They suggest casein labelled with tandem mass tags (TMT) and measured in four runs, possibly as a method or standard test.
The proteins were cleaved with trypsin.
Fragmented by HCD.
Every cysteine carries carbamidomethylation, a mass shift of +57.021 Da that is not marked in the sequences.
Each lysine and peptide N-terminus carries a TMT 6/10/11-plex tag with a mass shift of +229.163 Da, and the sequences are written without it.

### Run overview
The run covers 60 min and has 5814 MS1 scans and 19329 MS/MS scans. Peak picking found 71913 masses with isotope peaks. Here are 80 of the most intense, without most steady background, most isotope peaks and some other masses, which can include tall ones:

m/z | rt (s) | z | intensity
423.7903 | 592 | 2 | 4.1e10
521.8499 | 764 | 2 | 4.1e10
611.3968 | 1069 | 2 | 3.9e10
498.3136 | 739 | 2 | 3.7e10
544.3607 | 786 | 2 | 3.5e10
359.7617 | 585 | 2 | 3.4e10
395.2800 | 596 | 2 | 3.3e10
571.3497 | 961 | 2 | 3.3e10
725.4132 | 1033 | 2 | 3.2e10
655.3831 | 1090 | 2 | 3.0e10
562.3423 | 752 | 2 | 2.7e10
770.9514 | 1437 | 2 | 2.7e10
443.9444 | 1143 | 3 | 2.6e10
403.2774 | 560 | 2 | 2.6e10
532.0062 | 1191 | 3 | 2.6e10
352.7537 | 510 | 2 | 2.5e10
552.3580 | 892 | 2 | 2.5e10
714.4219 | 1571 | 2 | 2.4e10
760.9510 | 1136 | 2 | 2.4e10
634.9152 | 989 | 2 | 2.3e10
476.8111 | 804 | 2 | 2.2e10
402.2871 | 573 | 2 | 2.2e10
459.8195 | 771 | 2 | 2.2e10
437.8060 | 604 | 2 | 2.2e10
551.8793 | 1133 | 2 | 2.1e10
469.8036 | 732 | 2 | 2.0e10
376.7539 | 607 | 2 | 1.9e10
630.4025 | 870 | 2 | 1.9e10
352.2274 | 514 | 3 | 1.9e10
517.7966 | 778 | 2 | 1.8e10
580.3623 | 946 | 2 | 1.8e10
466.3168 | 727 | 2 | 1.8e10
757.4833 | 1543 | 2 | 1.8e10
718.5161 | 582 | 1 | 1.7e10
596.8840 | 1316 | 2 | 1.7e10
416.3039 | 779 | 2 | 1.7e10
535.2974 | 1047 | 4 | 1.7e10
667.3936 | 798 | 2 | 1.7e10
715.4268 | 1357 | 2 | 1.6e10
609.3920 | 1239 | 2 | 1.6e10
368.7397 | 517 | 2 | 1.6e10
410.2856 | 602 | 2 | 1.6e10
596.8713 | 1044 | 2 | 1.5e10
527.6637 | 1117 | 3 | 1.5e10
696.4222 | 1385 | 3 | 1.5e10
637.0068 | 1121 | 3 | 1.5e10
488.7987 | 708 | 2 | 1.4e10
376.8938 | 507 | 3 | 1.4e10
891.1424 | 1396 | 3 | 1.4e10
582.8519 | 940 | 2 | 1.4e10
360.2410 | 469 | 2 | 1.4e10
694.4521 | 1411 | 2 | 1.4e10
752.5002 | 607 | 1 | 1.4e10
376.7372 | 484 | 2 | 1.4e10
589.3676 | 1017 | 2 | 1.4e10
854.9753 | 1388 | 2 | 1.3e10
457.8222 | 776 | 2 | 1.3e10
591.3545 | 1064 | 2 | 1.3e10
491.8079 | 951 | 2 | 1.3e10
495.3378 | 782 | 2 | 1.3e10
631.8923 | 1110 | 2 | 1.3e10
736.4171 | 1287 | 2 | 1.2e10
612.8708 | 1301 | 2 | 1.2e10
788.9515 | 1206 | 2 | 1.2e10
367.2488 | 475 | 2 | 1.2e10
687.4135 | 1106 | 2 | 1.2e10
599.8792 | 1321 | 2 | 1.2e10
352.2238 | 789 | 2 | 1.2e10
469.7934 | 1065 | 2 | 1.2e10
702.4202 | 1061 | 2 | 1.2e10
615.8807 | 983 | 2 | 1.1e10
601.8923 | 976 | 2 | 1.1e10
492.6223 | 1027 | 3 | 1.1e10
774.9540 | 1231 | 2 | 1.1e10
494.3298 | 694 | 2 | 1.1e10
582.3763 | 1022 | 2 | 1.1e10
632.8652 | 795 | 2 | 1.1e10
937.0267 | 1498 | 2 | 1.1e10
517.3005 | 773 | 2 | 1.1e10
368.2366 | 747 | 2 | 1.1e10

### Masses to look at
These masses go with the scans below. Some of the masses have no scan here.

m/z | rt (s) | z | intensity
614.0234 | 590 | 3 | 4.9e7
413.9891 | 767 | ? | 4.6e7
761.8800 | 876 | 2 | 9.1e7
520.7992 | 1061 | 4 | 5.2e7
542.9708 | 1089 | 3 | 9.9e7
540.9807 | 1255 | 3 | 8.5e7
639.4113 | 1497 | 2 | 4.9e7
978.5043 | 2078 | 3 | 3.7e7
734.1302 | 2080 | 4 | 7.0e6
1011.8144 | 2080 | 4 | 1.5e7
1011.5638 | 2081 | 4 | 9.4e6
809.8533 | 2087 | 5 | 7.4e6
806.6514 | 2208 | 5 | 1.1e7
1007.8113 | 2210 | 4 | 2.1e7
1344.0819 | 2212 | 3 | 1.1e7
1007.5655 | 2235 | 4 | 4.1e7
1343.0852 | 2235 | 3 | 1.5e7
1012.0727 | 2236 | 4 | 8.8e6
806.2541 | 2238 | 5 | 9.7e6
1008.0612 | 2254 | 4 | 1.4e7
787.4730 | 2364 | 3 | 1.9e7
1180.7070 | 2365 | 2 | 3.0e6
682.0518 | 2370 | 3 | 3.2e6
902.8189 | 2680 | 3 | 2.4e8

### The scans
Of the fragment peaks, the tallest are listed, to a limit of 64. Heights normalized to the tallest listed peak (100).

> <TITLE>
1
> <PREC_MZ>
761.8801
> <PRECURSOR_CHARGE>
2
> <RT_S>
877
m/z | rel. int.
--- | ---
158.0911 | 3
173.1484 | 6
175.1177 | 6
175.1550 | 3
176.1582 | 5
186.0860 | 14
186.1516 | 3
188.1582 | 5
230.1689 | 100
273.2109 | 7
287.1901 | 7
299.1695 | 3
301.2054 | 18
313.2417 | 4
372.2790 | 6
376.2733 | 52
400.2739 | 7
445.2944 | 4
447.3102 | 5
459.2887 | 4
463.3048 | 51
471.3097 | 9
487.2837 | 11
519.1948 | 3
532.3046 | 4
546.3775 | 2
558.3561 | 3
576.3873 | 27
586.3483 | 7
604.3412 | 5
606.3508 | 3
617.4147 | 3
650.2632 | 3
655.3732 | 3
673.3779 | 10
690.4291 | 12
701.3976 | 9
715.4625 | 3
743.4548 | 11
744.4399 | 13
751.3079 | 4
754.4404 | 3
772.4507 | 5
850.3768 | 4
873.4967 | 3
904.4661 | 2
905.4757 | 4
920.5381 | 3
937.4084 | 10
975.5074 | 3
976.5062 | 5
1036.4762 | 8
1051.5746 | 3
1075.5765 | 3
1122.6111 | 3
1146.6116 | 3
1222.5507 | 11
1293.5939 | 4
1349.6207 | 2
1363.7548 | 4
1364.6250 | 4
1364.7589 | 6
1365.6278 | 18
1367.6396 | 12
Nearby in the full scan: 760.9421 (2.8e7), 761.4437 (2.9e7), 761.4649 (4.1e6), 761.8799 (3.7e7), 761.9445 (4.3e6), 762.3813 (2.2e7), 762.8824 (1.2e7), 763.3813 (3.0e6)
Marked peaks: 230.17 [whole tag]; 301.21 [b1+]; 1222.55 [y10+]; 487.28 [b2+]; 673.38 [b4+]; 937.41 [y8+]; 1036.48 [y9+]; 273.21 [a1+]; 586.35 [b3+]; 175.12 [y1+]; 772.45 [b5+]; 850.38 [y7+]; 751.31 [y6+]; 459.29 [a2+]; 655.37 [b4-H2O+]; 158.09 [y1-NH3+]; 873.50 [b6+]; 558.36 [a3+]; 650.26 [y5+]; 754.44 [b5-H2O+]; 519.19 [y4-NH3+]
Candidate: AWVSVTNNCSR (confident, 99%)

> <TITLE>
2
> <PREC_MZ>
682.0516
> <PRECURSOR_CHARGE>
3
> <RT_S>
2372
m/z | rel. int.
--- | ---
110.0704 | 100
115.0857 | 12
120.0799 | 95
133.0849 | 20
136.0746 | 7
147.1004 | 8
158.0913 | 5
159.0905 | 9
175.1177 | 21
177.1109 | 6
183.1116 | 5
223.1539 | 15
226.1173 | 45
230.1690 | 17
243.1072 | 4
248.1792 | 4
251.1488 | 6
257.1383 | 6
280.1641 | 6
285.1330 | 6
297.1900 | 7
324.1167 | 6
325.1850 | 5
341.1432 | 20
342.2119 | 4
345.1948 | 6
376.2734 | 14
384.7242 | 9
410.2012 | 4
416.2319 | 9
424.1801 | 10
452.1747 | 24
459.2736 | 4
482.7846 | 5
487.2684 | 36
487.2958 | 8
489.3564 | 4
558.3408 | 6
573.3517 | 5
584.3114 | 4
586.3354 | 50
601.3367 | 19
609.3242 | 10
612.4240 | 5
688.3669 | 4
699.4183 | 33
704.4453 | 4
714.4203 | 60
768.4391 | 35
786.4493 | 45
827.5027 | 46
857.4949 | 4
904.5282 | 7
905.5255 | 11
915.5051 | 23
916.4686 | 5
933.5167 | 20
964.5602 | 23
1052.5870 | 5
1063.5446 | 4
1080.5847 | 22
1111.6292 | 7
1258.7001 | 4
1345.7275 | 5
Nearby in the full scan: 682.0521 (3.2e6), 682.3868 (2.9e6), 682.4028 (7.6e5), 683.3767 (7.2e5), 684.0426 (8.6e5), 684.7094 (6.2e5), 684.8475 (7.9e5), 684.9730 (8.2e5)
Marked peaks: 110.07 [imm. H]; 120.08 [imm. F]; 714.42 [y7+]; 586.34 [b4+]; 827.50 [y8+]; 786.45 [b6+]; 487.27 [b3+]; 768.44 [b6-H2O+]; 699.42 [b5+]; 964.56 [y9+]; 915.51 [b7-H2O+]; 1080.58 [b8+]; 175.12 [y1+]; 933.52 [b7+]; 601.34 [y6+]; 230.17 [whole tag]; 223.15 [int(HI-CO)]; 905.53 [a7+]; 609.32 [b9++]; 416.23 [b2+]; 487.30 [y5+]; 1111.63 [y10+]; 558.34 [a4+]; 251.15 [int(HI)]; 285.13 [int(FH)]; 345.19 [b1+]; 257.14 [int(FH-CO)]; 1052.59 [a8+]; 158.09 [y1-NH3+]; 1345.73 [y12+]; 482.78 [y9++]; 342.21 [y3-NH3+]; 243.11 [int(NGA)]; 1258.70 [y11+]; 459.27 [a3+]; 584.31 [y6-NH3+]
Candidate: DAAVLSFFHILNGAALR (confident, 99%)

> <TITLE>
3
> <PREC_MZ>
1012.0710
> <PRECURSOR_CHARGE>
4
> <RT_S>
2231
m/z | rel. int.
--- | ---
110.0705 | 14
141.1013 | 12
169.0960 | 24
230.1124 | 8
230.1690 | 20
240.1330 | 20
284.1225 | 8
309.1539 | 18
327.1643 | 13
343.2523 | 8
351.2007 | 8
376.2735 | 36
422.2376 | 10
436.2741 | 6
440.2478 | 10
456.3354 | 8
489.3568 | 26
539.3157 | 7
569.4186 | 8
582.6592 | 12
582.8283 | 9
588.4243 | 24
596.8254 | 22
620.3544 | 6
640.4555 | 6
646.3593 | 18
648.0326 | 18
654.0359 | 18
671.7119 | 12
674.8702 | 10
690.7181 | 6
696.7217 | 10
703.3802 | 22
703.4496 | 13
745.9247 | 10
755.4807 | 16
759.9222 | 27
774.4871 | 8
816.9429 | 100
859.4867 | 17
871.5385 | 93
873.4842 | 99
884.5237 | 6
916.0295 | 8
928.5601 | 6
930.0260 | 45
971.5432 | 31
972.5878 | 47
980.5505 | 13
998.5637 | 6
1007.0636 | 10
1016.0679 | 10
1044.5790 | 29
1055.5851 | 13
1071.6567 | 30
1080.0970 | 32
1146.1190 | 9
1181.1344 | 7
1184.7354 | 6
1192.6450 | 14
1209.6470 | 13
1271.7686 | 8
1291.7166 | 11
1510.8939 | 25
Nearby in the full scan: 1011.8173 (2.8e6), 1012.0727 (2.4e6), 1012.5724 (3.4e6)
Marked peaks: 816.94 [b14++]; 873.48 [b15++]; 871.54 [y6+]; 972.59 [y7+]; 930.03 [b16++]; 376.27 [y1+]; 1080.10 [b20++]; 971.54 [b17-H2O++]; 1071.66 [y8+]; 1044.58 [b19++]; 759.92 [b13++]; 489.36 [y2+]; 588.42 [y3+]; 169.10 [int(PA)]; 596.83 [b9++]; 703.38 [b12++]; 230.17 [whole tag]; 646.36 [b10++]; 755.48 [b5+]; 110.07 [imm. H]; 1192.65 [b9+]; 703.45 [y4+]; 1209.65 [b23++]; 1055.59 [b8+]; 980.55 [b17++]; 141.10 [int(PA-CO)]; 1291.72 [b10+]; 1007.06 [y19++]; 674.87 [b11++]; 1016.07 [b18++]; 284.12 [int(PAD)]; 230.11 [int(TAG)]; 456.34 [b2+]; 1271.77 [y10+]; 774.49 [y5+]; 343.25 [b1+]; 569.42 [b3+]; 1181.13 [b22++]; 998.56 [b7+]; 640.46 [b4+]; 884.52 [b6+]; 1184.74 [y9+]; 436.27 [y6++]
Candidate: LLLADENGHVGGINLLTAGAMAGVP[Oxidation]AASLVTPADVIK via the M+2 peak (possible, 55%) or LLLADENGHVGGINLLTAGAM[Oxidation]AGVPAASLVTPADVIK via the M+2 peak (unlikely, 35%)

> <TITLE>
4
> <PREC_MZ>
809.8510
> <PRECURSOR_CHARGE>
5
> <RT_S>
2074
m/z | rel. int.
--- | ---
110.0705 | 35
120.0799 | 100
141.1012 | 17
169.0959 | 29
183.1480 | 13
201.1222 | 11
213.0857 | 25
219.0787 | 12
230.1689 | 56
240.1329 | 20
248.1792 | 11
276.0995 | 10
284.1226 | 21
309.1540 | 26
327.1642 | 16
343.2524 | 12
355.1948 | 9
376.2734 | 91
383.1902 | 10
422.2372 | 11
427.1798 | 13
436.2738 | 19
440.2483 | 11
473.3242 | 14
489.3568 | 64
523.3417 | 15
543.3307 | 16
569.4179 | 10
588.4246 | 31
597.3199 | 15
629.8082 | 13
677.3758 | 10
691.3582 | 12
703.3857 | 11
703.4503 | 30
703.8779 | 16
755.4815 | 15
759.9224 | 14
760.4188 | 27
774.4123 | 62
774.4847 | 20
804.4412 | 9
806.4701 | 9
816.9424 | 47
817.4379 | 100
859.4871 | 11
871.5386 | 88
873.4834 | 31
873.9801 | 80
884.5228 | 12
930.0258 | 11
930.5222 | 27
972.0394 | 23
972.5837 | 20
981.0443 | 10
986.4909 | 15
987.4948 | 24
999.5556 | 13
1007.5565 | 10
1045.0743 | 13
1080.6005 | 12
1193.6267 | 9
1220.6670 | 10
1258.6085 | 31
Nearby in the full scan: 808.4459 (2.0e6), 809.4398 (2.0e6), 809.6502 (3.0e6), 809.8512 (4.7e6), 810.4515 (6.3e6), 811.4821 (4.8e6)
Marked peaks: 817.44 [b14++]; 376.27 [y1+]; 871.54 [y6+]; 873.98 [b15++]; 489.36 [y2+]; 230.17 [whole tag]; 110.07 [imm. H]; 588.42 [y3+]; 703.45 [y4+]; 169.10 [int(PA)]; 760.42 [b13++]; 930.52 [b16++]; 972.04 [b17-H2O++]; 284.12 [int(PAD)]; 972.58 [y7+]; 774.48 [y5+]; 240.13 [int(PAA)]; 436.27 [y6++]; 141.10 [int(PA-CO)]; 703.88 [b12++]; 327.16 [int(PAAS)]; 755.48 [b5+]; 597.32 [b9++]; 999.56 [b7+]; 1045.07 [b19++]; 1080.60 [b20++]; 884.52 [b6+]; 219.08 [int(AM[Oxidation])]; 343.25 [b1+]; 440.25 [int(PAASL)]; 201.12 [int(SL)]; 276.10 [int(GAM[Oxidation])]; 569.42 [b3+]; 1007.56 [b18-H2O++]; 981.04 [b17++]; 383.19 [int(PADV)]; 1193.63 [b9+]
Candidate: LLLADEN[Deamidated]GHVGGINLLTAGAM[Oxidation]AGVPAASLVTPADVIK via the M+1 peak (probable, 90%)

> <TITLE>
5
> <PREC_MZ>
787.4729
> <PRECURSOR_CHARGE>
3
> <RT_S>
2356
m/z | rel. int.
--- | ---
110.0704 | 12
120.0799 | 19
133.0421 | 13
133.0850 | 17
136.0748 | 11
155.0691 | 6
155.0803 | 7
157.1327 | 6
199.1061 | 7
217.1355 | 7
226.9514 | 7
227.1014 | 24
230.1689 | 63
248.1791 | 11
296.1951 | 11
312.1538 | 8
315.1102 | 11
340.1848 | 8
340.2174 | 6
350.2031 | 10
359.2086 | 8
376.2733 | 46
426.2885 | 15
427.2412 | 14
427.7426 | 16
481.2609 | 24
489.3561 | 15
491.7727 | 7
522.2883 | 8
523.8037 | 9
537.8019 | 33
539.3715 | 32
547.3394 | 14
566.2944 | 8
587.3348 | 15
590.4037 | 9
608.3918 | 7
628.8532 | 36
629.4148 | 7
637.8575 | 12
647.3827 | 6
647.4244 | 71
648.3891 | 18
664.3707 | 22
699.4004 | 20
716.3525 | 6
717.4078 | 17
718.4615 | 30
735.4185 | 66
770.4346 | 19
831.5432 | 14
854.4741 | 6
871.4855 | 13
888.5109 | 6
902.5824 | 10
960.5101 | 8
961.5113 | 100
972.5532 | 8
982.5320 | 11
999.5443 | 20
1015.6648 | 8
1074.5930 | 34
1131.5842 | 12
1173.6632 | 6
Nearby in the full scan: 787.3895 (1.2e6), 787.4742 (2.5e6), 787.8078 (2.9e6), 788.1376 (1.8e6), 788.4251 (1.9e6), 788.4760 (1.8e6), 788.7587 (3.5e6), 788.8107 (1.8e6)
Marked peaks: 961.51 [b7+]; 647.42 [y4+]; 735.42 [b5+]; 230.17 [whole tag]; 376.27 [y1+]; 1074.59 [b8+]; 718.46 [y5+]; 227.10 [int(PE)]; 120.08 [imm. F]; 648.39 [b4+]; 717.41 [b5-H2O+]; 489.36 [y2+]; 547.34 [b3+]; 831.54 [y6+]; 902.58 [y7+]; 590.40 [y3+]; 340.18 [int(PEI)]; 1015.66 [y8+]; 629.41 [y4-H2O+]; 199.11 [int(PE-CO)]; 1173.66 [b9+]
Candidate: AFVTSPEIVTALAIAGTLK (confident, 99%)

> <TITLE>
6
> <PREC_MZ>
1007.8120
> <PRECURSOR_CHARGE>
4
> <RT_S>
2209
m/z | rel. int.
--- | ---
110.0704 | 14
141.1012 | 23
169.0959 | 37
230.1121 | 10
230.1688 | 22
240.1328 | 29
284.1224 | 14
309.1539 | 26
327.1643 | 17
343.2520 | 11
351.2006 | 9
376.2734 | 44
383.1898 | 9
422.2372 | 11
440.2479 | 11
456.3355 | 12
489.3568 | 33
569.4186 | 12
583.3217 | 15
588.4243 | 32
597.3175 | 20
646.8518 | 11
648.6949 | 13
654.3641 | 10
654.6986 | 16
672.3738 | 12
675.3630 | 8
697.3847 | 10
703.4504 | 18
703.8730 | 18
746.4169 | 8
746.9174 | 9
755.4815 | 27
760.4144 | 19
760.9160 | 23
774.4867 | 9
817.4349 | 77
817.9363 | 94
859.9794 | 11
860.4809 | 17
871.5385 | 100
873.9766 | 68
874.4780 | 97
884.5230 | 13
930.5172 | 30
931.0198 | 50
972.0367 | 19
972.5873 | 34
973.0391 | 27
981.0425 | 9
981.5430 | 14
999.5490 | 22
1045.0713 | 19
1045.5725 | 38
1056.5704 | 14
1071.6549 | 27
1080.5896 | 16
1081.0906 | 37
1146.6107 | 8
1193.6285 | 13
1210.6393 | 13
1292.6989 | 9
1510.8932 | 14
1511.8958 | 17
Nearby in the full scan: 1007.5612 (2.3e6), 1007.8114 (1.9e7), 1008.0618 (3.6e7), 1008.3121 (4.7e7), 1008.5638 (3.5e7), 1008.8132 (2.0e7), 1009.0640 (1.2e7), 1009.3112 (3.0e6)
Marked peaks: 871.54 [y6+]; 874.48 [b15++ isotope]; 817.94 [b14++ isotope]; 817.43 [b14++]; 873.98 [b15++]; 931.02 [b16++ isotope]; 376.27 [y1+]; 1045.57 [b19++ isotope]; 169.10 [int(PA)]; 1081.09 [b20++ isotope]; 972.59 [y7+]; 489.36 [y2+]; 588.42 [y3+]; 930.52 [b16++]; 240.13 [int(PAA)]; 1071.65 [y8+]; 755.48 [b5+]; 141.10 [int(PA-CO)]; 760.92 [b13++ isotope]; 230.17 [whole tag]; 999.55 [b7+]; 597.32 [b9++]; 1045.07 [b19++]; 972.04 [b17-H2O++]; 760.41 [b13++]; 703.45 [y4+]; 703.87 [b12++]; 1511.90 [y13+ isotope]; 327.16 [int(PAAS)]; 1080.59 [b20++]; 981.54 [b7-H2O+]; 110.07 [imm. H]; 284.12 [int(PAD)]; 1056.57 [b8+]; 1510.89 [y13+]; 1193.63 [b9+]; 884.52 [b6+]; 569.42 [b3+]; 456.34 [b2+]; 440.25 [int(PAASL)]; 646.85 [b10++]; 343.25 [b1+]; 230.11 [int(TAG)]; 774.49 [y5+]; 383.19 [int(PADV)]; 981.04 [b17++]; 1292.70 [b10+]; 675.36 [b11++]
Candidate: LLLADEN[Deamidated]GHVGGINLLTAGAMAGVPAASLVTPADVIK (confident, 99%)

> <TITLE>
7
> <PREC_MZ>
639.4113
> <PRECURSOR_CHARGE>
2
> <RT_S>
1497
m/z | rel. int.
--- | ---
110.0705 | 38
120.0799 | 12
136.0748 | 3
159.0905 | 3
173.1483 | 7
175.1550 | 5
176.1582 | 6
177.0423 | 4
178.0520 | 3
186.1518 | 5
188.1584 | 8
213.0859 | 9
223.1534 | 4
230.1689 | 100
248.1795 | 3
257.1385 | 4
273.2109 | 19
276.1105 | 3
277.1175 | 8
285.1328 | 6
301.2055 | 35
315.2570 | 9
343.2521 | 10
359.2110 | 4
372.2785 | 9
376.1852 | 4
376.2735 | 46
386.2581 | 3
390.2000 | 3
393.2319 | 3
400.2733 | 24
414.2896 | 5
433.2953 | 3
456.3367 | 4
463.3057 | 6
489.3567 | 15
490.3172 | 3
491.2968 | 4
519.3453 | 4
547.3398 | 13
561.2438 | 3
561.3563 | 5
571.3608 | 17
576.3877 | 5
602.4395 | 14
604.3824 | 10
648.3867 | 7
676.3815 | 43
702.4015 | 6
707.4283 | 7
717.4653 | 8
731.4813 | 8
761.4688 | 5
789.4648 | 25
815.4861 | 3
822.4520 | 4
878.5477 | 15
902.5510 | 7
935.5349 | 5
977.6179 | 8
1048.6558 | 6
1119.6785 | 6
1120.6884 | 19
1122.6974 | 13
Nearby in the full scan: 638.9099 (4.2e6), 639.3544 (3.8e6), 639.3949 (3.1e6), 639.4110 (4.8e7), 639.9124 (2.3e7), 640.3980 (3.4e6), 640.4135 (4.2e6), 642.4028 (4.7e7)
Marked peaks: 230.17 [whole tag]; 376.27 [y1+]; 676.38 [b4+]; 301.21 [b1+]; 789.46 [b5+]; 400.27 [b2+]; 273.21 [a1+]; 489.36 [y2+]; 878.55 [y5+]; 602.44 [y3+]; 547.34 [b3+]; 120.08 [imm. F]; 372.28 [a2+]; 731.48 [y4+]; 977.62 [y6+]; 277.12 [int(FE)]; 902.55 [b6+]; 648.39 [a4+]; 761.47 [a5+]; 519.35 [a3+]; 376.19 [int(VFE)]; 390.20 [int(FEL)]
Candidate: AVFELLK (probable, 85%)

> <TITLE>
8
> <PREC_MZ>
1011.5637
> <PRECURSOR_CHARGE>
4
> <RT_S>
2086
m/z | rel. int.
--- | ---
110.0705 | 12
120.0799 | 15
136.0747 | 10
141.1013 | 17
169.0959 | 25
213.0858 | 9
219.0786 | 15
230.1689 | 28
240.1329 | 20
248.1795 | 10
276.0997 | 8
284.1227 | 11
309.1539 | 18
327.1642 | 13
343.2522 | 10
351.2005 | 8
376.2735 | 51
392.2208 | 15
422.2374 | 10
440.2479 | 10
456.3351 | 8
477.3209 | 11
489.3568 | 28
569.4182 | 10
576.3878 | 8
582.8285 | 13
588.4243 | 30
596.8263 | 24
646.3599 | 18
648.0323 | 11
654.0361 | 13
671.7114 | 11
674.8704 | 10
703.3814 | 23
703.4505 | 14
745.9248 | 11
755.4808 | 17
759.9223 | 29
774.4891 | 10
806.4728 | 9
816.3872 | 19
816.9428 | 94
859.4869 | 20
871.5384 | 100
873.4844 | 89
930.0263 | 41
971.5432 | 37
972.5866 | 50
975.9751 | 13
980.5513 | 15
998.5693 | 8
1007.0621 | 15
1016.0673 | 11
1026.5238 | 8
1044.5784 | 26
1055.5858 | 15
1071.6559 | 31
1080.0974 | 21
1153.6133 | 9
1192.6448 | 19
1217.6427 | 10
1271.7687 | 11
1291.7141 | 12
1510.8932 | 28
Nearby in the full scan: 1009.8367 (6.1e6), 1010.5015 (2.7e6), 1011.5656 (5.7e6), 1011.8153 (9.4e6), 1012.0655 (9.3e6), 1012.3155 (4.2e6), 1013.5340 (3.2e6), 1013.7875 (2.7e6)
Compared with scan 6, this peptide measures about 15.01 Da heavier. Recurring here: scan 6's y2+, y3+, y4+, y5+, y6+, y7+, y8+ and y13+.
Marked peaks: 871.54 [y6+]; 816.94 [b14++]; 873.48 [b15++]; 376.27 [y1+]; 972.59 [y7+]; 930.03 [b16++]; 971.54 [b17-H2O++]; 1071.66 [y8+]; 588.42 [y3+]; 759.92 [b13++]; 230.17 [whole tag]; 1510.89 [y13+]; 489.36 [y2+]; 1044.58 [b19++]; 169.10 [int(PA)]; 596.83 [b9++]; 703.38 [b12++]; 1080.10 [b20++]; 240.13 [int(PAA)]; 1192.64 [b9+]; 646.36 [b10++]; 141.10 [int(PA-CO)]; 755.48 [b5+]; 1055.59 [b8+]; 980.55 [b17++]; 1007.06 [y19++]; 219.08 [int(AM[Oxidation])]; 703.45 [y4+]; 327.16 [int(PAAS)]; 1291.71 [b10+]; 110.07 [imm. H]; 284.12 [int(PAD)]; 1016.07 [b18++]; 1271.77 [y10+]; 674.87 [b11++]; 343.25 [b1+]; 774.49 [y5+]; 440.25 [int(PAASL)]; 569.42 [b3+]; 1217.64 [b23++]; 1153.61 [b21++]; 456.34 [b2+]; 276.10 [int(GAM[Oxidation])]; 998.57 [b7+]
Candidate: LLLADENGHVGGINLLTAGAM[Oxidation]AGVPAASLVTPADVIK (confident, 99%)

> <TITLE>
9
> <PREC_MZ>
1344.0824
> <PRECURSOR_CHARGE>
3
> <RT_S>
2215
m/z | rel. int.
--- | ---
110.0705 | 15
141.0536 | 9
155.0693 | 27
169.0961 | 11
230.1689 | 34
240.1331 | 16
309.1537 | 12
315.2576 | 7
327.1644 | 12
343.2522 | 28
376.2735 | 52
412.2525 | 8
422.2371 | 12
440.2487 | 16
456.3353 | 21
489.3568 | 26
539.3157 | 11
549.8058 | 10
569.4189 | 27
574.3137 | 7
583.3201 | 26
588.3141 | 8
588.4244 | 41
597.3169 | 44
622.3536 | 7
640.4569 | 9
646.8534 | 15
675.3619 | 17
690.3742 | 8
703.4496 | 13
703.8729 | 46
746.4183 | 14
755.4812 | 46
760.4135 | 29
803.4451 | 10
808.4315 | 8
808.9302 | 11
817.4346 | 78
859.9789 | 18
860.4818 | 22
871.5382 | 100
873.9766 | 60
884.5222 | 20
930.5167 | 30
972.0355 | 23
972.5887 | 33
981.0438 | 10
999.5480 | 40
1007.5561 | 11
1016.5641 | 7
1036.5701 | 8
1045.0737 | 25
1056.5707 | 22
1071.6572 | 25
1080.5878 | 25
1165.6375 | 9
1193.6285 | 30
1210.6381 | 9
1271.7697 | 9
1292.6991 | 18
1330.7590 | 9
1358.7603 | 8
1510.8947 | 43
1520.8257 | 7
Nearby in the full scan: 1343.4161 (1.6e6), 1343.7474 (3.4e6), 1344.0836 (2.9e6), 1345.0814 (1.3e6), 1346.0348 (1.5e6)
Marked peaks: 871.54 [y6+]; 817.43 [b14++]; 873.98 [b15++]; 376.27 [y1+]; 703.87 [b12++]; 755.48 [b5+]; 597.32 [b9++]; 1510.89 [y13+]; 588.42 [y3+]; 999.55 [b7+]; 230.17 [whole tag]; 972.59 [y7+]; 1193.63 [b9+]; 930.52 [b16++]; 760.41 [b13++]; 343.25 [b1+]; 569.42 [b3+]; 489.36 [y2+]; 1071.66 [y8+]; 1045.07 [b19++]; 1080.59 [b20++]; 972.04 [b17-H2O++]; 1056.57 [b8+]; 456.34 [b2+]; 884.52 [b6+]; 1292.70 [b10+]; 675.36 [b11++]; 440.25 [int(PAASL)]; 240.13 [int(PAA)]; 646.85 [b10++]; 110.07 [imm. H]; 703.45 [y4+]; 327.16 [int(PAAS)]; 169.10 [int(PA)]; 1007.56 [b18-H2O++]; 539.32 [int(PAASLV)]; 808.93 [b14-NH3++]; 981.04 [b17++]; 640.46 [b4+]; 1165.64 [a9+]; 1271.77 [y10+]; 808.43 [b14-H2O++]; 588.31 [b9-H2O++]; 1016.56 [b18++]; 315.26 [a1+]
Candidate: LLLADEN[Deamidated]GHVGGINLLTAGAMAGVPAASLVTPADVIK via the M+2 peak (probable, 90%)

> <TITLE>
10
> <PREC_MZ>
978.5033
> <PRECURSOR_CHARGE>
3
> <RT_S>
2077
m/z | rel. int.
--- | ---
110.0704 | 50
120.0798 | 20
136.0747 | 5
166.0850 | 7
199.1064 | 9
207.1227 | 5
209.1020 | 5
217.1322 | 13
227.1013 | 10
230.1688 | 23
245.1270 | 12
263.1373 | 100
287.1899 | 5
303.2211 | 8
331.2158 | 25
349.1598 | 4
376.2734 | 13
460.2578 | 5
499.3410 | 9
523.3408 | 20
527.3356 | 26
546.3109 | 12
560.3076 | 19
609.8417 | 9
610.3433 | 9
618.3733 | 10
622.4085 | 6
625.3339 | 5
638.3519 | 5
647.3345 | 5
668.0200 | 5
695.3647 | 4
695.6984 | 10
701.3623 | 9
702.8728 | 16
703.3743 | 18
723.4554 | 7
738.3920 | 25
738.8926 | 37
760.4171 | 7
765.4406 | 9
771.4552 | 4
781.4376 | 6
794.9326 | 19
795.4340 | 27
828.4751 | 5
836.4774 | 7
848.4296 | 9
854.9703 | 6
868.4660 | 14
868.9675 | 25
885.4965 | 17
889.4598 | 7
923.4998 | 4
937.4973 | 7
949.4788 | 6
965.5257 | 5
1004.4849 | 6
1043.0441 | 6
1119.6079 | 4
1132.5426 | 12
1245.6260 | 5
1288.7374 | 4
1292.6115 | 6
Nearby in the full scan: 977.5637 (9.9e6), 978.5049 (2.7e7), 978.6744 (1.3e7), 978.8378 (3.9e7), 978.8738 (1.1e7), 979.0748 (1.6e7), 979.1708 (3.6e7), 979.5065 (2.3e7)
Marked peaks: 263.14 [y2+]; 110.07 [imm. H]; 738.89 [b13++ isotope]; 795.43 [b14++ isotope]; 527.34 [b3+]; 331.22 [b1+]; 738.39 [b13++]; 868.97 [b15++ isotope]; 230.17 [whole tag]; 120.08 [imm. F]; 794.93 [b14++]; 560.31 [b9++]; 703.37 [b12++ isotope]; 885.50 [b7+]; 702.87 [b12++]; 868.47 [b15++]; 245.13 [y2-H2O+]; 227.10 [int(PE)]; 610.34 [b10++ isotope]; 609.84 [b10++]; 499.34 [a3+]; 199.11 [int(TP)]; 303.22 [a1+]; 166.09 [y1+]; 638.35 [b11++]; 828.48 [b6+]; 209.10 [int(HA)]; 1119.61 [b9+]; 349.16 [int(GGPH)]; 771.46 [b5+]
Candidate: TPVPFGGPHVGEAIFHAGTPFVPEPF (confident, 99%)

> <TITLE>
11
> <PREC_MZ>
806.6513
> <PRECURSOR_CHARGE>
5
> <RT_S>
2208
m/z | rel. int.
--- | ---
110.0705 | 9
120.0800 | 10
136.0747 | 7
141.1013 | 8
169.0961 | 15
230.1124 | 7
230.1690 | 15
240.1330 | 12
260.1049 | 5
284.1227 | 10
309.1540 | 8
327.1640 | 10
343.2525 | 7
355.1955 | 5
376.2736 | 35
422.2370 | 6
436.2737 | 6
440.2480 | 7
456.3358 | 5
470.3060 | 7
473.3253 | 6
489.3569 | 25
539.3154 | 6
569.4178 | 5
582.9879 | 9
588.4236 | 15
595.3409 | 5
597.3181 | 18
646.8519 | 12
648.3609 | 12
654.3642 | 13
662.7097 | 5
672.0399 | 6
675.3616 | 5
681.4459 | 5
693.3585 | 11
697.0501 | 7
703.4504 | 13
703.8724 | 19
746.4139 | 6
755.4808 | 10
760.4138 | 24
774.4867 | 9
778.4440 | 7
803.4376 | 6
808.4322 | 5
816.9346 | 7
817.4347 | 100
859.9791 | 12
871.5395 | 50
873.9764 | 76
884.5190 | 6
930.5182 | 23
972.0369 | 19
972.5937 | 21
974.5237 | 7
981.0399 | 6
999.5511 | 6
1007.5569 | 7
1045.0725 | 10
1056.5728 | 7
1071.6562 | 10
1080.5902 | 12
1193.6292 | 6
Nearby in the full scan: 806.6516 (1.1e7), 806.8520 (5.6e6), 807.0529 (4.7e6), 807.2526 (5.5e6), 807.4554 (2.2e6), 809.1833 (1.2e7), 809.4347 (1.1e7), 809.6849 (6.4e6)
Marked peaks: 817.43 [b14++]; 873.98 [b15++]; 871.54 [y6+]; 376.27 [y1+]; 489.36 [y2+]; 760.41 [b13++]; 930.52 [b16++]; 972.59 [y7+]; 703.87 [b12++]; 972.04 [b17-H2O++]; 597.32 [b9++]; 169.10 [int(PA)]; 588.42 [y3+]; 230.17 [whole tag]; 703.45 [y4+]; 1080.59 [b20++]; 646.85 [b10++]; 240.13 [int(PAA)]; 1045.07 [b19++]; 755.48 [b5+]; 1071.66 [y8+]; 284.12 [int(PAD)]; 327.16 [int(PAAS)]; 774.49 [y5+]; 110.07 [imm. H]; 141.10 [int(PA-CO)]; 343.25 [b1+]; 230.11 [int(TAG)]; 1056.57 [b8+]; 440.25 [int(PAASL)]; 1007.56 [b18-H2O++]; 1193.63 [b9+]; 436.27 [y6++]; 539.32 [int(PAASLV)]; 999.55 [b7+]; 884.52 [b6+]; 981.04 [b17++]; 808.43 [b14-H2O++]; 260.10 [int(GAM)]; 456.34 [b2+]; 675.36 [b11++]; 569.42 [b3+]
Candidate: LLLADEN[Deamidated]GHVGGINLLTAGAMAGVPAASLVTPADVIK via the M+1 peak (probable, 90%)

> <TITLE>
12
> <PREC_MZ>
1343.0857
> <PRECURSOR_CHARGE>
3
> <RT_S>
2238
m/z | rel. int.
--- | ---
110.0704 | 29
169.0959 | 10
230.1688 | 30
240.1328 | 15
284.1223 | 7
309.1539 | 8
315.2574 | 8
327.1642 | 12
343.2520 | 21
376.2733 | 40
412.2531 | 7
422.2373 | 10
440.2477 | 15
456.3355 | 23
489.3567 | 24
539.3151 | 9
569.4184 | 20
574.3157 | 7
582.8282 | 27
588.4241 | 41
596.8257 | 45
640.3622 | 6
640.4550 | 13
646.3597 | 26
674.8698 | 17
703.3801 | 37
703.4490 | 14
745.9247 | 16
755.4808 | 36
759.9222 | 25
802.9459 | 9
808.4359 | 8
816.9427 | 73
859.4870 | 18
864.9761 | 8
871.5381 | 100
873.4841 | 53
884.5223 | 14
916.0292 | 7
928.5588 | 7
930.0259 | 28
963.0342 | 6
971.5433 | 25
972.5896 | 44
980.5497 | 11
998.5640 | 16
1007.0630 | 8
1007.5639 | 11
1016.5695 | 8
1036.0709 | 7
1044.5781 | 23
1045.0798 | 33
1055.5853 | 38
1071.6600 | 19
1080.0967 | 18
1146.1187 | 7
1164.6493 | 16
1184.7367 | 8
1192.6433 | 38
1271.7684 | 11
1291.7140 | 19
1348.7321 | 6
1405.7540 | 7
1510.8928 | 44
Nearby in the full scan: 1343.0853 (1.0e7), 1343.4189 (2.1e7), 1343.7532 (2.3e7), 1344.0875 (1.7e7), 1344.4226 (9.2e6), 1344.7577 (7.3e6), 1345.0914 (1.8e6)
Compared with scan 6, this peptide measures about 0.98 Da lighter. Shared peaks include that scan's y1+, y2+, y3+, y4+, y6+, y7+, y8+ and y13+. Moved by the same mass, divided by the ion's charge: that scan's b7+ to 998.56, b8+ to 1055.59, b9+ to 1192.64, b9++ to 596.83, b10+ to 1291.71.
Marked peaks: 871.54 [y6+]; 816.94 [b14++]; 873.48 [b15++]; 596.83 [b9++]; 1510.89 [y13+]; 972.59 [y7+]; 588.42 [y3+]; 376.27 [y1+]; 1192.64 [b9+]; 1055.59 [b8+]; 703.38 [b12++]; 755.48 [b5+]; 1045.08 [b19++ isotope]; 230.17 [whole tag]; 110.07 [imm. H]; 930.03 [b16++]; 646.36 [b10++]; 759.92 [b13++]; 971.54 [b17-H2O++]; 489.36 [y2+]; 456.34 [b2+]; 1044.58 [b19++]; 343.25 [b1+]; 569.42 [b3+]; 1291.71 [b10+]; 1071.66 [y8+]; 1080.10 [b20++]; 674.87 [b11++]; 998.56 [b7+]; 1164.65 [a9+]; 240.13 [int(PAA)]; 440.25 [int(PAASL)]; 703.45 [y4+]; 884.52 [b6+]; 640.46 [b4+]; 327.16 [int(PAAS)]; 1007.56 [b18-NH3++]; 1271.77 [y10+]; 980.55 [b17++]; 169.10 [int(PA)]; 539.32 [int(PAASLV)]; 864.98 [b15-NH3++]; 1007.06 [b18-H2O++]; 1184.74 [y9+]; 808.44 [b14-NH3++]; 315.26 [a1+]; 1036.07 [b19-NH3++]; 284.12 [int(PAD)]; 1405.75 [b12+]; 1348.73 [b11+]
Candidate: LLLADENGHVGGINLLTAGAMAGVPAASLVTPADVIK (confident, 99%)

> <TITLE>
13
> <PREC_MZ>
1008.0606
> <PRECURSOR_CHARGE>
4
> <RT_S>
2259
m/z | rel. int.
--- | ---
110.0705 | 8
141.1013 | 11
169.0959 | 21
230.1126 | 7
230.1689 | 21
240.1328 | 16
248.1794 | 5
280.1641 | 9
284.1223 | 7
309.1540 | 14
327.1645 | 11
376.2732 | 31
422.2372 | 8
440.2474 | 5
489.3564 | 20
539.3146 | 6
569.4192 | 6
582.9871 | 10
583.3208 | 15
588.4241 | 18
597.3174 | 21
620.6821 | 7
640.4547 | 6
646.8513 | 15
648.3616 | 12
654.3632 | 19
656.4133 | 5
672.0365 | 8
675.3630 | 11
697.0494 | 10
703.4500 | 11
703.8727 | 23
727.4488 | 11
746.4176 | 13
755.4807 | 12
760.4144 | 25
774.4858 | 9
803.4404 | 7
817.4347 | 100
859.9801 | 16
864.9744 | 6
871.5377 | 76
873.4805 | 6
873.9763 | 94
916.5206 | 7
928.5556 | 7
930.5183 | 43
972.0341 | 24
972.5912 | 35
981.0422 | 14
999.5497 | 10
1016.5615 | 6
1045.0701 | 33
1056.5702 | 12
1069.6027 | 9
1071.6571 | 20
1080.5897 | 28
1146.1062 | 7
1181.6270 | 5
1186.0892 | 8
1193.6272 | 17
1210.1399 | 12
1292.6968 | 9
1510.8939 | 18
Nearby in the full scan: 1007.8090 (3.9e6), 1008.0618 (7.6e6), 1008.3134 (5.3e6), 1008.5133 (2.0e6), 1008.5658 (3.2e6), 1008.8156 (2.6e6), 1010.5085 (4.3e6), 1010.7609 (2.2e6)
Marked peaks: 817.43 [b14++]; 873.98 [b15++]; 871.54 [y6+]; 930.52 [b16++]; 972.59 [y7+]; 1045.07 [b19++]; 376.27 [y1+]; 1080.59 [b20++]; 760.41 [b13++]; 972.03 [b17-H2O++]; 703.87 [b12++]; 169.10 [int(PA)]; 230.17 [whole tag]; 597.32 [b9++]; 1071.66 [y8+]; 489.36 [y2+]; 588.42 [y3+]; 1510.89 [y13+]; 1193.63 [b9+]; 240.13 [int(PAA)]; 646.85 [b10++]; 981.04 [b17++]; 1056.57 [b8+]; 755.48 [b5+]; 1210.14 [b23++]; 703.45 [y4+]; 327.16 [int(PAAS)]; 675.36 [b11++]; 141.10 [int(PA-CO)]; 999.55 [b7+]; 774.49 [y5+]; 1292.70 [b10+]; 110.07 [imm. H]; 1146.11 [b21++]; 284.12 [int(PAD)]; 230.11 [int(TAG)]; 569.42 [b3+]; 864.97 [b15-H2O++]; 1016.56 [b18++]; 640.45 [b4+]; 539.31 [int(PAASLV)]; 1181.63 [b22++]; 440.25 [int(PAASL)]
Candidate: LLLADEN[Deamidated]GHVGGINLLTAGAMAGVPAASLVTPADVIK via the M+1 peak (probable, 90%)

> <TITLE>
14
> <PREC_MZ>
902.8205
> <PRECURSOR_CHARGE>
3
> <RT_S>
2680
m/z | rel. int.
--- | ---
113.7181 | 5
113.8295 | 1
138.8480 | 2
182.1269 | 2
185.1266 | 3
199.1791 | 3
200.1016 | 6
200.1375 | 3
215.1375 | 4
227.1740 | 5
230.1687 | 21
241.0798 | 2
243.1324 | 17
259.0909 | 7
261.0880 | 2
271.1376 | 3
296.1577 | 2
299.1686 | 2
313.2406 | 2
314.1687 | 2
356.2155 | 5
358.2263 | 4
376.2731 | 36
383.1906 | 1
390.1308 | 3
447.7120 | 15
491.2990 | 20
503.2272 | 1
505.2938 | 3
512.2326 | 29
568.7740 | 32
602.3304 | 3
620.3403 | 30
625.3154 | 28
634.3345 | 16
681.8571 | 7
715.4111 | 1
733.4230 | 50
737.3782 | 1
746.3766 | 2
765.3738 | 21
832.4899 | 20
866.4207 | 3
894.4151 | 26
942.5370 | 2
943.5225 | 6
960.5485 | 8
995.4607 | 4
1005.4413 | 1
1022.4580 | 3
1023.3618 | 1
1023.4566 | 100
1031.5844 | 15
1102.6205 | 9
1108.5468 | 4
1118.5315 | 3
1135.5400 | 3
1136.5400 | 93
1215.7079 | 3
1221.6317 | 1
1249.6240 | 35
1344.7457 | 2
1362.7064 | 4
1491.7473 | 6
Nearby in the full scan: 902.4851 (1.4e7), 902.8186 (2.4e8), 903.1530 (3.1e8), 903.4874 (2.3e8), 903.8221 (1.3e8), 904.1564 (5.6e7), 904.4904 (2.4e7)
Marked peaks: 1023.46 [b6+]; 1136.54 [b7+]; 733.42 [y4+]; 376.27 [y1+]; 1249.62 [b8+]; 620.34 [y3+]; 894.42 [b5+]; 230.17 [whole tag]; 765.37 [b4+]; 832.49 [y5+]; 491.30 [y2+]; 243.13 [int(EL)]; 634.33 [b3+]; 1031.58 [y7+]; 1102.62 [y8+]; 960.55 [y6+]; 259.09 [int(EE)]; 943.52 [y6-NH3+]; 1491.75 [b10+]; 200.10 [int(AQ)]; 227.17 [int(LI)]; 356.22 [int(ELI)]; 995.46 [a6+]; 1362.71 [b9+]; 1108.55 [a7+]; 215.14 [int(EL-CO)]; 358.23 [b1+]; 602.33 [y3-H2O+]; 505.29 [b2+]; 1118.53 [b7-H2O+]; 866.42 [a5+]; 199.18 [int(LI-CO)]; 390.13 [int(EME)]; 1215.71 [y9+]; 185.13 [int(LA)]; 271.14 [int(AAQ)]; 261.09 [int(EM)]; 1344.75 [y10+]; 942.54 [y6-H2O+]; 299.17 [int(AQV)]; 241.08 [int(EE-H2O)]; 296.16 [int(ELA-H2O)]; 314.17 [int(ELA)]; 715.41 [y4-H2O+]; 737.38 [a4+]; 1221.63 [a8+]; 1005.44 [b6-H2O+]
Candidate: QFEMEELILELAAQVLEDK (confident, 99%)

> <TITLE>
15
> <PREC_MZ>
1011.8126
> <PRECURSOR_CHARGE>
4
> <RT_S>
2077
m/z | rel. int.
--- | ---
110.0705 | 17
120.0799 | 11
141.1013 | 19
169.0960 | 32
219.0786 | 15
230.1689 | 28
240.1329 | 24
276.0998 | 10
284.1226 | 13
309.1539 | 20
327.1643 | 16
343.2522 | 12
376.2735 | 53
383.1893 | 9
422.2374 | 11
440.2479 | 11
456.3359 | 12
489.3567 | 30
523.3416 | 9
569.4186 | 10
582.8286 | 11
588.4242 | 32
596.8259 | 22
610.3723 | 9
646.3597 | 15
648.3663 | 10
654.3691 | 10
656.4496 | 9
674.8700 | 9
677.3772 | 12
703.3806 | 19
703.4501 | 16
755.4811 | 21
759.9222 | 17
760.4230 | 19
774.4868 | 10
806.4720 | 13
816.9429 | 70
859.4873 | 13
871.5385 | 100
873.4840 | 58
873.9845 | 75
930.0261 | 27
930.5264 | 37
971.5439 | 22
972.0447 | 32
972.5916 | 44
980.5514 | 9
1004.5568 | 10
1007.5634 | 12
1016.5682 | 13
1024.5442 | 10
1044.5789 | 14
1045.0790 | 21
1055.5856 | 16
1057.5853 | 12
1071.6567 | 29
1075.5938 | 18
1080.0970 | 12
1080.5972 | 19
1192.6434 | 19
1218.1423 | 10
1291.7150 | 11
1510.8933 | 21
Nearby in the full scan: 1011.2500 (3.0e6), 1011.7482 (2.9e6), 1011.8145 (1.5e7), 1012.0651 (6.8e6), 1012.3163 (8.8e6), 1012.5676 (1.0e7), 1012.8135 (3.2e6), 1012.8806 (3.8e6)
Marked peaks: 871.54 [y6+]; 873.98 [b15++ isotope]; 816.94 [b14++]; 873.48 [b15++]; 376.27 [y1+]; 972.59 [y7+]; 930.53 [b16++ isotope]; 169.10 [int(PA)]; 588.42 [y3+]; 972.04 [b17-NH3++]; 489.36 [y2+]; 1071.66 [y8+]; 230.17 [whole tag]; 930.03 [b16++]; 240.13 [int(PAA)]; 971.54 [b17-H2O++]; 596.83 [b9++]; 1045.08 [b19++ isotope]; 1510.89 [y13+]; 755.48 [b5+]; 141.10 [int(PA-CO)]; 1192.64 [b9+]; 703.38 [b12++]; 1080.60 [b20++ isotope]; 760.42 [b13++ isotope]; 759.92 [b13++]; 110.07 [imm. H]; 1055.59 [b8+]; 703.45 [y4+]; 327.16 [int(PAAS)]; 219.08 [int(AM[Oxidation])]; 646.36 [b10++]; 1044.58 [b19++]; 284.12 [int(PAD)]; 1007.56 [b18-NH3++]; 1080.10 [b20++]; 343.25 [b1+]; 456.34 [b2+]; 1291.72 [b10+]; 440.25 [int(PAASL)]; 774.49 [y5+]; 276.10 [int(GAM[Oxidation])]; 569.42 [b3+]; 674.87 [b11++]; 383.19 [int(PADV)]; 980.55 [b17++]
Candidate: LLLADENGHVGGINLLTAGAM[Oxidation]AGVPAASLVTPADVIK via the M+1 peak (likely, 80%)

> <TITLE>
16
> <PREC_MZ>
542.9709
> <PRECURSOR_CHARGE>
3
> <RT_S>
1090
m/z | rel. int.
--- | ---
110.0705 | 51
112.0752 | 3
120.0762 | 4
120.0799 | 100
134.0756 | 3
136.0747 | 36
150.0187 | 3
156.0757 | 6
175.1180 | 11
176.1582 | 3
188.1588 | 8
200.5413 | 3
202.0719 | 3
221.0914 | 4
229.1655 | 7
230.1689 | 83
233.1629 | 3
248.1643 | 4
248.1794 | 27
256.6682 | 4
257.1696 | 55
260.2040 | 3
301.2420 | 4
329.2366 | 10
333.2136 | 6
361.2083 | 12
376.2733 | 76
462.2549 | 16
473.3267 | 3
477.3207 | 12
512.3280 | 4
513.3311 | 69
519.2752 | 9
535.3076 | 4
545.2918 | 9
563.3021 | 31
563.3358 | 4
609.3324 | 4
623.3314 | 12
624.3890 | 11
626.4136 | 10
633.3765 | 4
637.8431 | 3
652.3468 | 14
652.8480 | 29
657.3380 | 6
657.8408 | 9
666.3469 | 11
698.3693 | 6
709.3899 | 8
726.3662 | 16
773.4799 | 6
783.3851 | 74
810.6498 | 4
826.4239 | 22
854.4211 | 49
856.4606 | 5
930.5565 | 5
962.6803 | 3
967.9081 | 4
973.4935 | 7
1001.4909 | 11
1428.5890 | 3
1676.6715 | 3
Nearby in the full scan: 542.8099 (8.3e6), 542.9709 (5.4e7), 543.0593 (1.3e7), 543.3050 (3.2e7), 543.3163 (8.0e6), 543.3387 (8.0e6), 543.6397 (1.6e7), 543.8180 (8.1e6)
Marked peaks: 120.08 [imm. F]; 230.17 [whole tag]; 376.27 [y1+]; 783.39 [b5+]; 513.33 [y2+]; 257.17 [y2++]; 110.07 [imm. H]; 854.42 [b6+]; 136.07 [imm. Y]; 563.30 [b3+]; 826.42 [a6+]; 726.37 [b4+]; 462.25 [b2+]; 361.21 [b1+]; 1001.49 [b7+]; 626.41 [y3+]; 545.29 [b3-H2O+]; 973.49 [a7+]; 773.48 [y4+]; 333.21 [a1+]; 698.37 [a4+]; 535.31 [a3+]; 221.09 [int(YG)]
Candidate: MTTYGAFLHK (confident, 99%)

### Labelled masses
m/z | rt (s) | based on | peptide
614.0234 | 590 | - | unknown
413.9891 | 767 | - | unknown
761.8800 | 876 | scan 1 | AWVSVTNNCSR
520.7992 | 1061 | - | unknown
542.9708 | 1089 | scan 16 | MTTYGAFLHK
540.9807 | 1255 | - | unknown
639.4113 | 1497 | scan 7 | AVFELLK
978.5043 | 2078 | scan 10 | TPVPFGGPHVGEAIFHAGTPFVPEPF
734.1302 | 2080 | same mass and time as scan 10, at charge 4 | TPVPFGGPHVGEAIFHAGTPFVPEPF
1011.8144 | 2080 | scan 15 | LLLADENGHVGGINLLTAGAM[Oxidation]AGVPAASLVTPADVIK via the M+1 peak (uncertain)
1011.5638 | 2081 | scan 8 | LLLADENGHVGGINLLTAGAM[Oxidation]AGVPAASLVTPADVIK
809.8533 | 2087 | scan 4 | LLLADEN[Deamidated]GHVGGINLLTAGAM[Oxidation]AGVPAASLVTPADVIK via the M+1 peak
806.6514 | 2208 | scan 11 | LLLADEN[Deamidated]GHVGGINLLTAGAMAGVPAASLVTPADVIK via the M+1 peak
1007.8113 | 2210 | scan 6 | LLLADEN[Deamidated]GHVGGINLLTAGAMAGVPAASLVTPADVIK
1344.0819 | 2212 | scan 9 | LLLADEN[Deamidated]GHVGGINLLTAGAMAGVPAASLVTPADVIK via the M+2 peak
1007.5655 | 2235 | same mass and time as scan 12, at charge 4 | LLLADENGHVGGINLLTAGAMAGVPAASLVTPADVIK
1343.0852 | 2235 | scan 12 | LLLADENGHVGGINLLTAGAMAGVPAASLVTPADVIK
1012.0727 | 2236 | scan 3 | LLLADENGHVGGINLLTAGAMAGVP[Oxidation]AASLVTPADVIK via the M+2 peak (site uncertain)
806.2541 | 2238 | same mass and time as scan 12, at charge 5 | LLLADENGHVGGINLLTAGAMAGVPAASLVTPADVIK
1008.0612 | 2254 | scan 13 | LLLADEN[Deamidated]GHVGGINLLTAGAMAGVPAASLVTPADVIK via the M+1 peak
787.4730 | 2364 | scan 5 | AFVTSPEIVTALAIAGTLK
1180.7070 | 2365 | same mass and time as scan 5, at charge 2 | AFVTSPEIVTALAIAGTLK
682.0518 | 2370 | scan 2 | DAAVLSFFHILNGAALR
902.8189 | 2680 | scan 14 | QFEMEELILELAAQVLEDK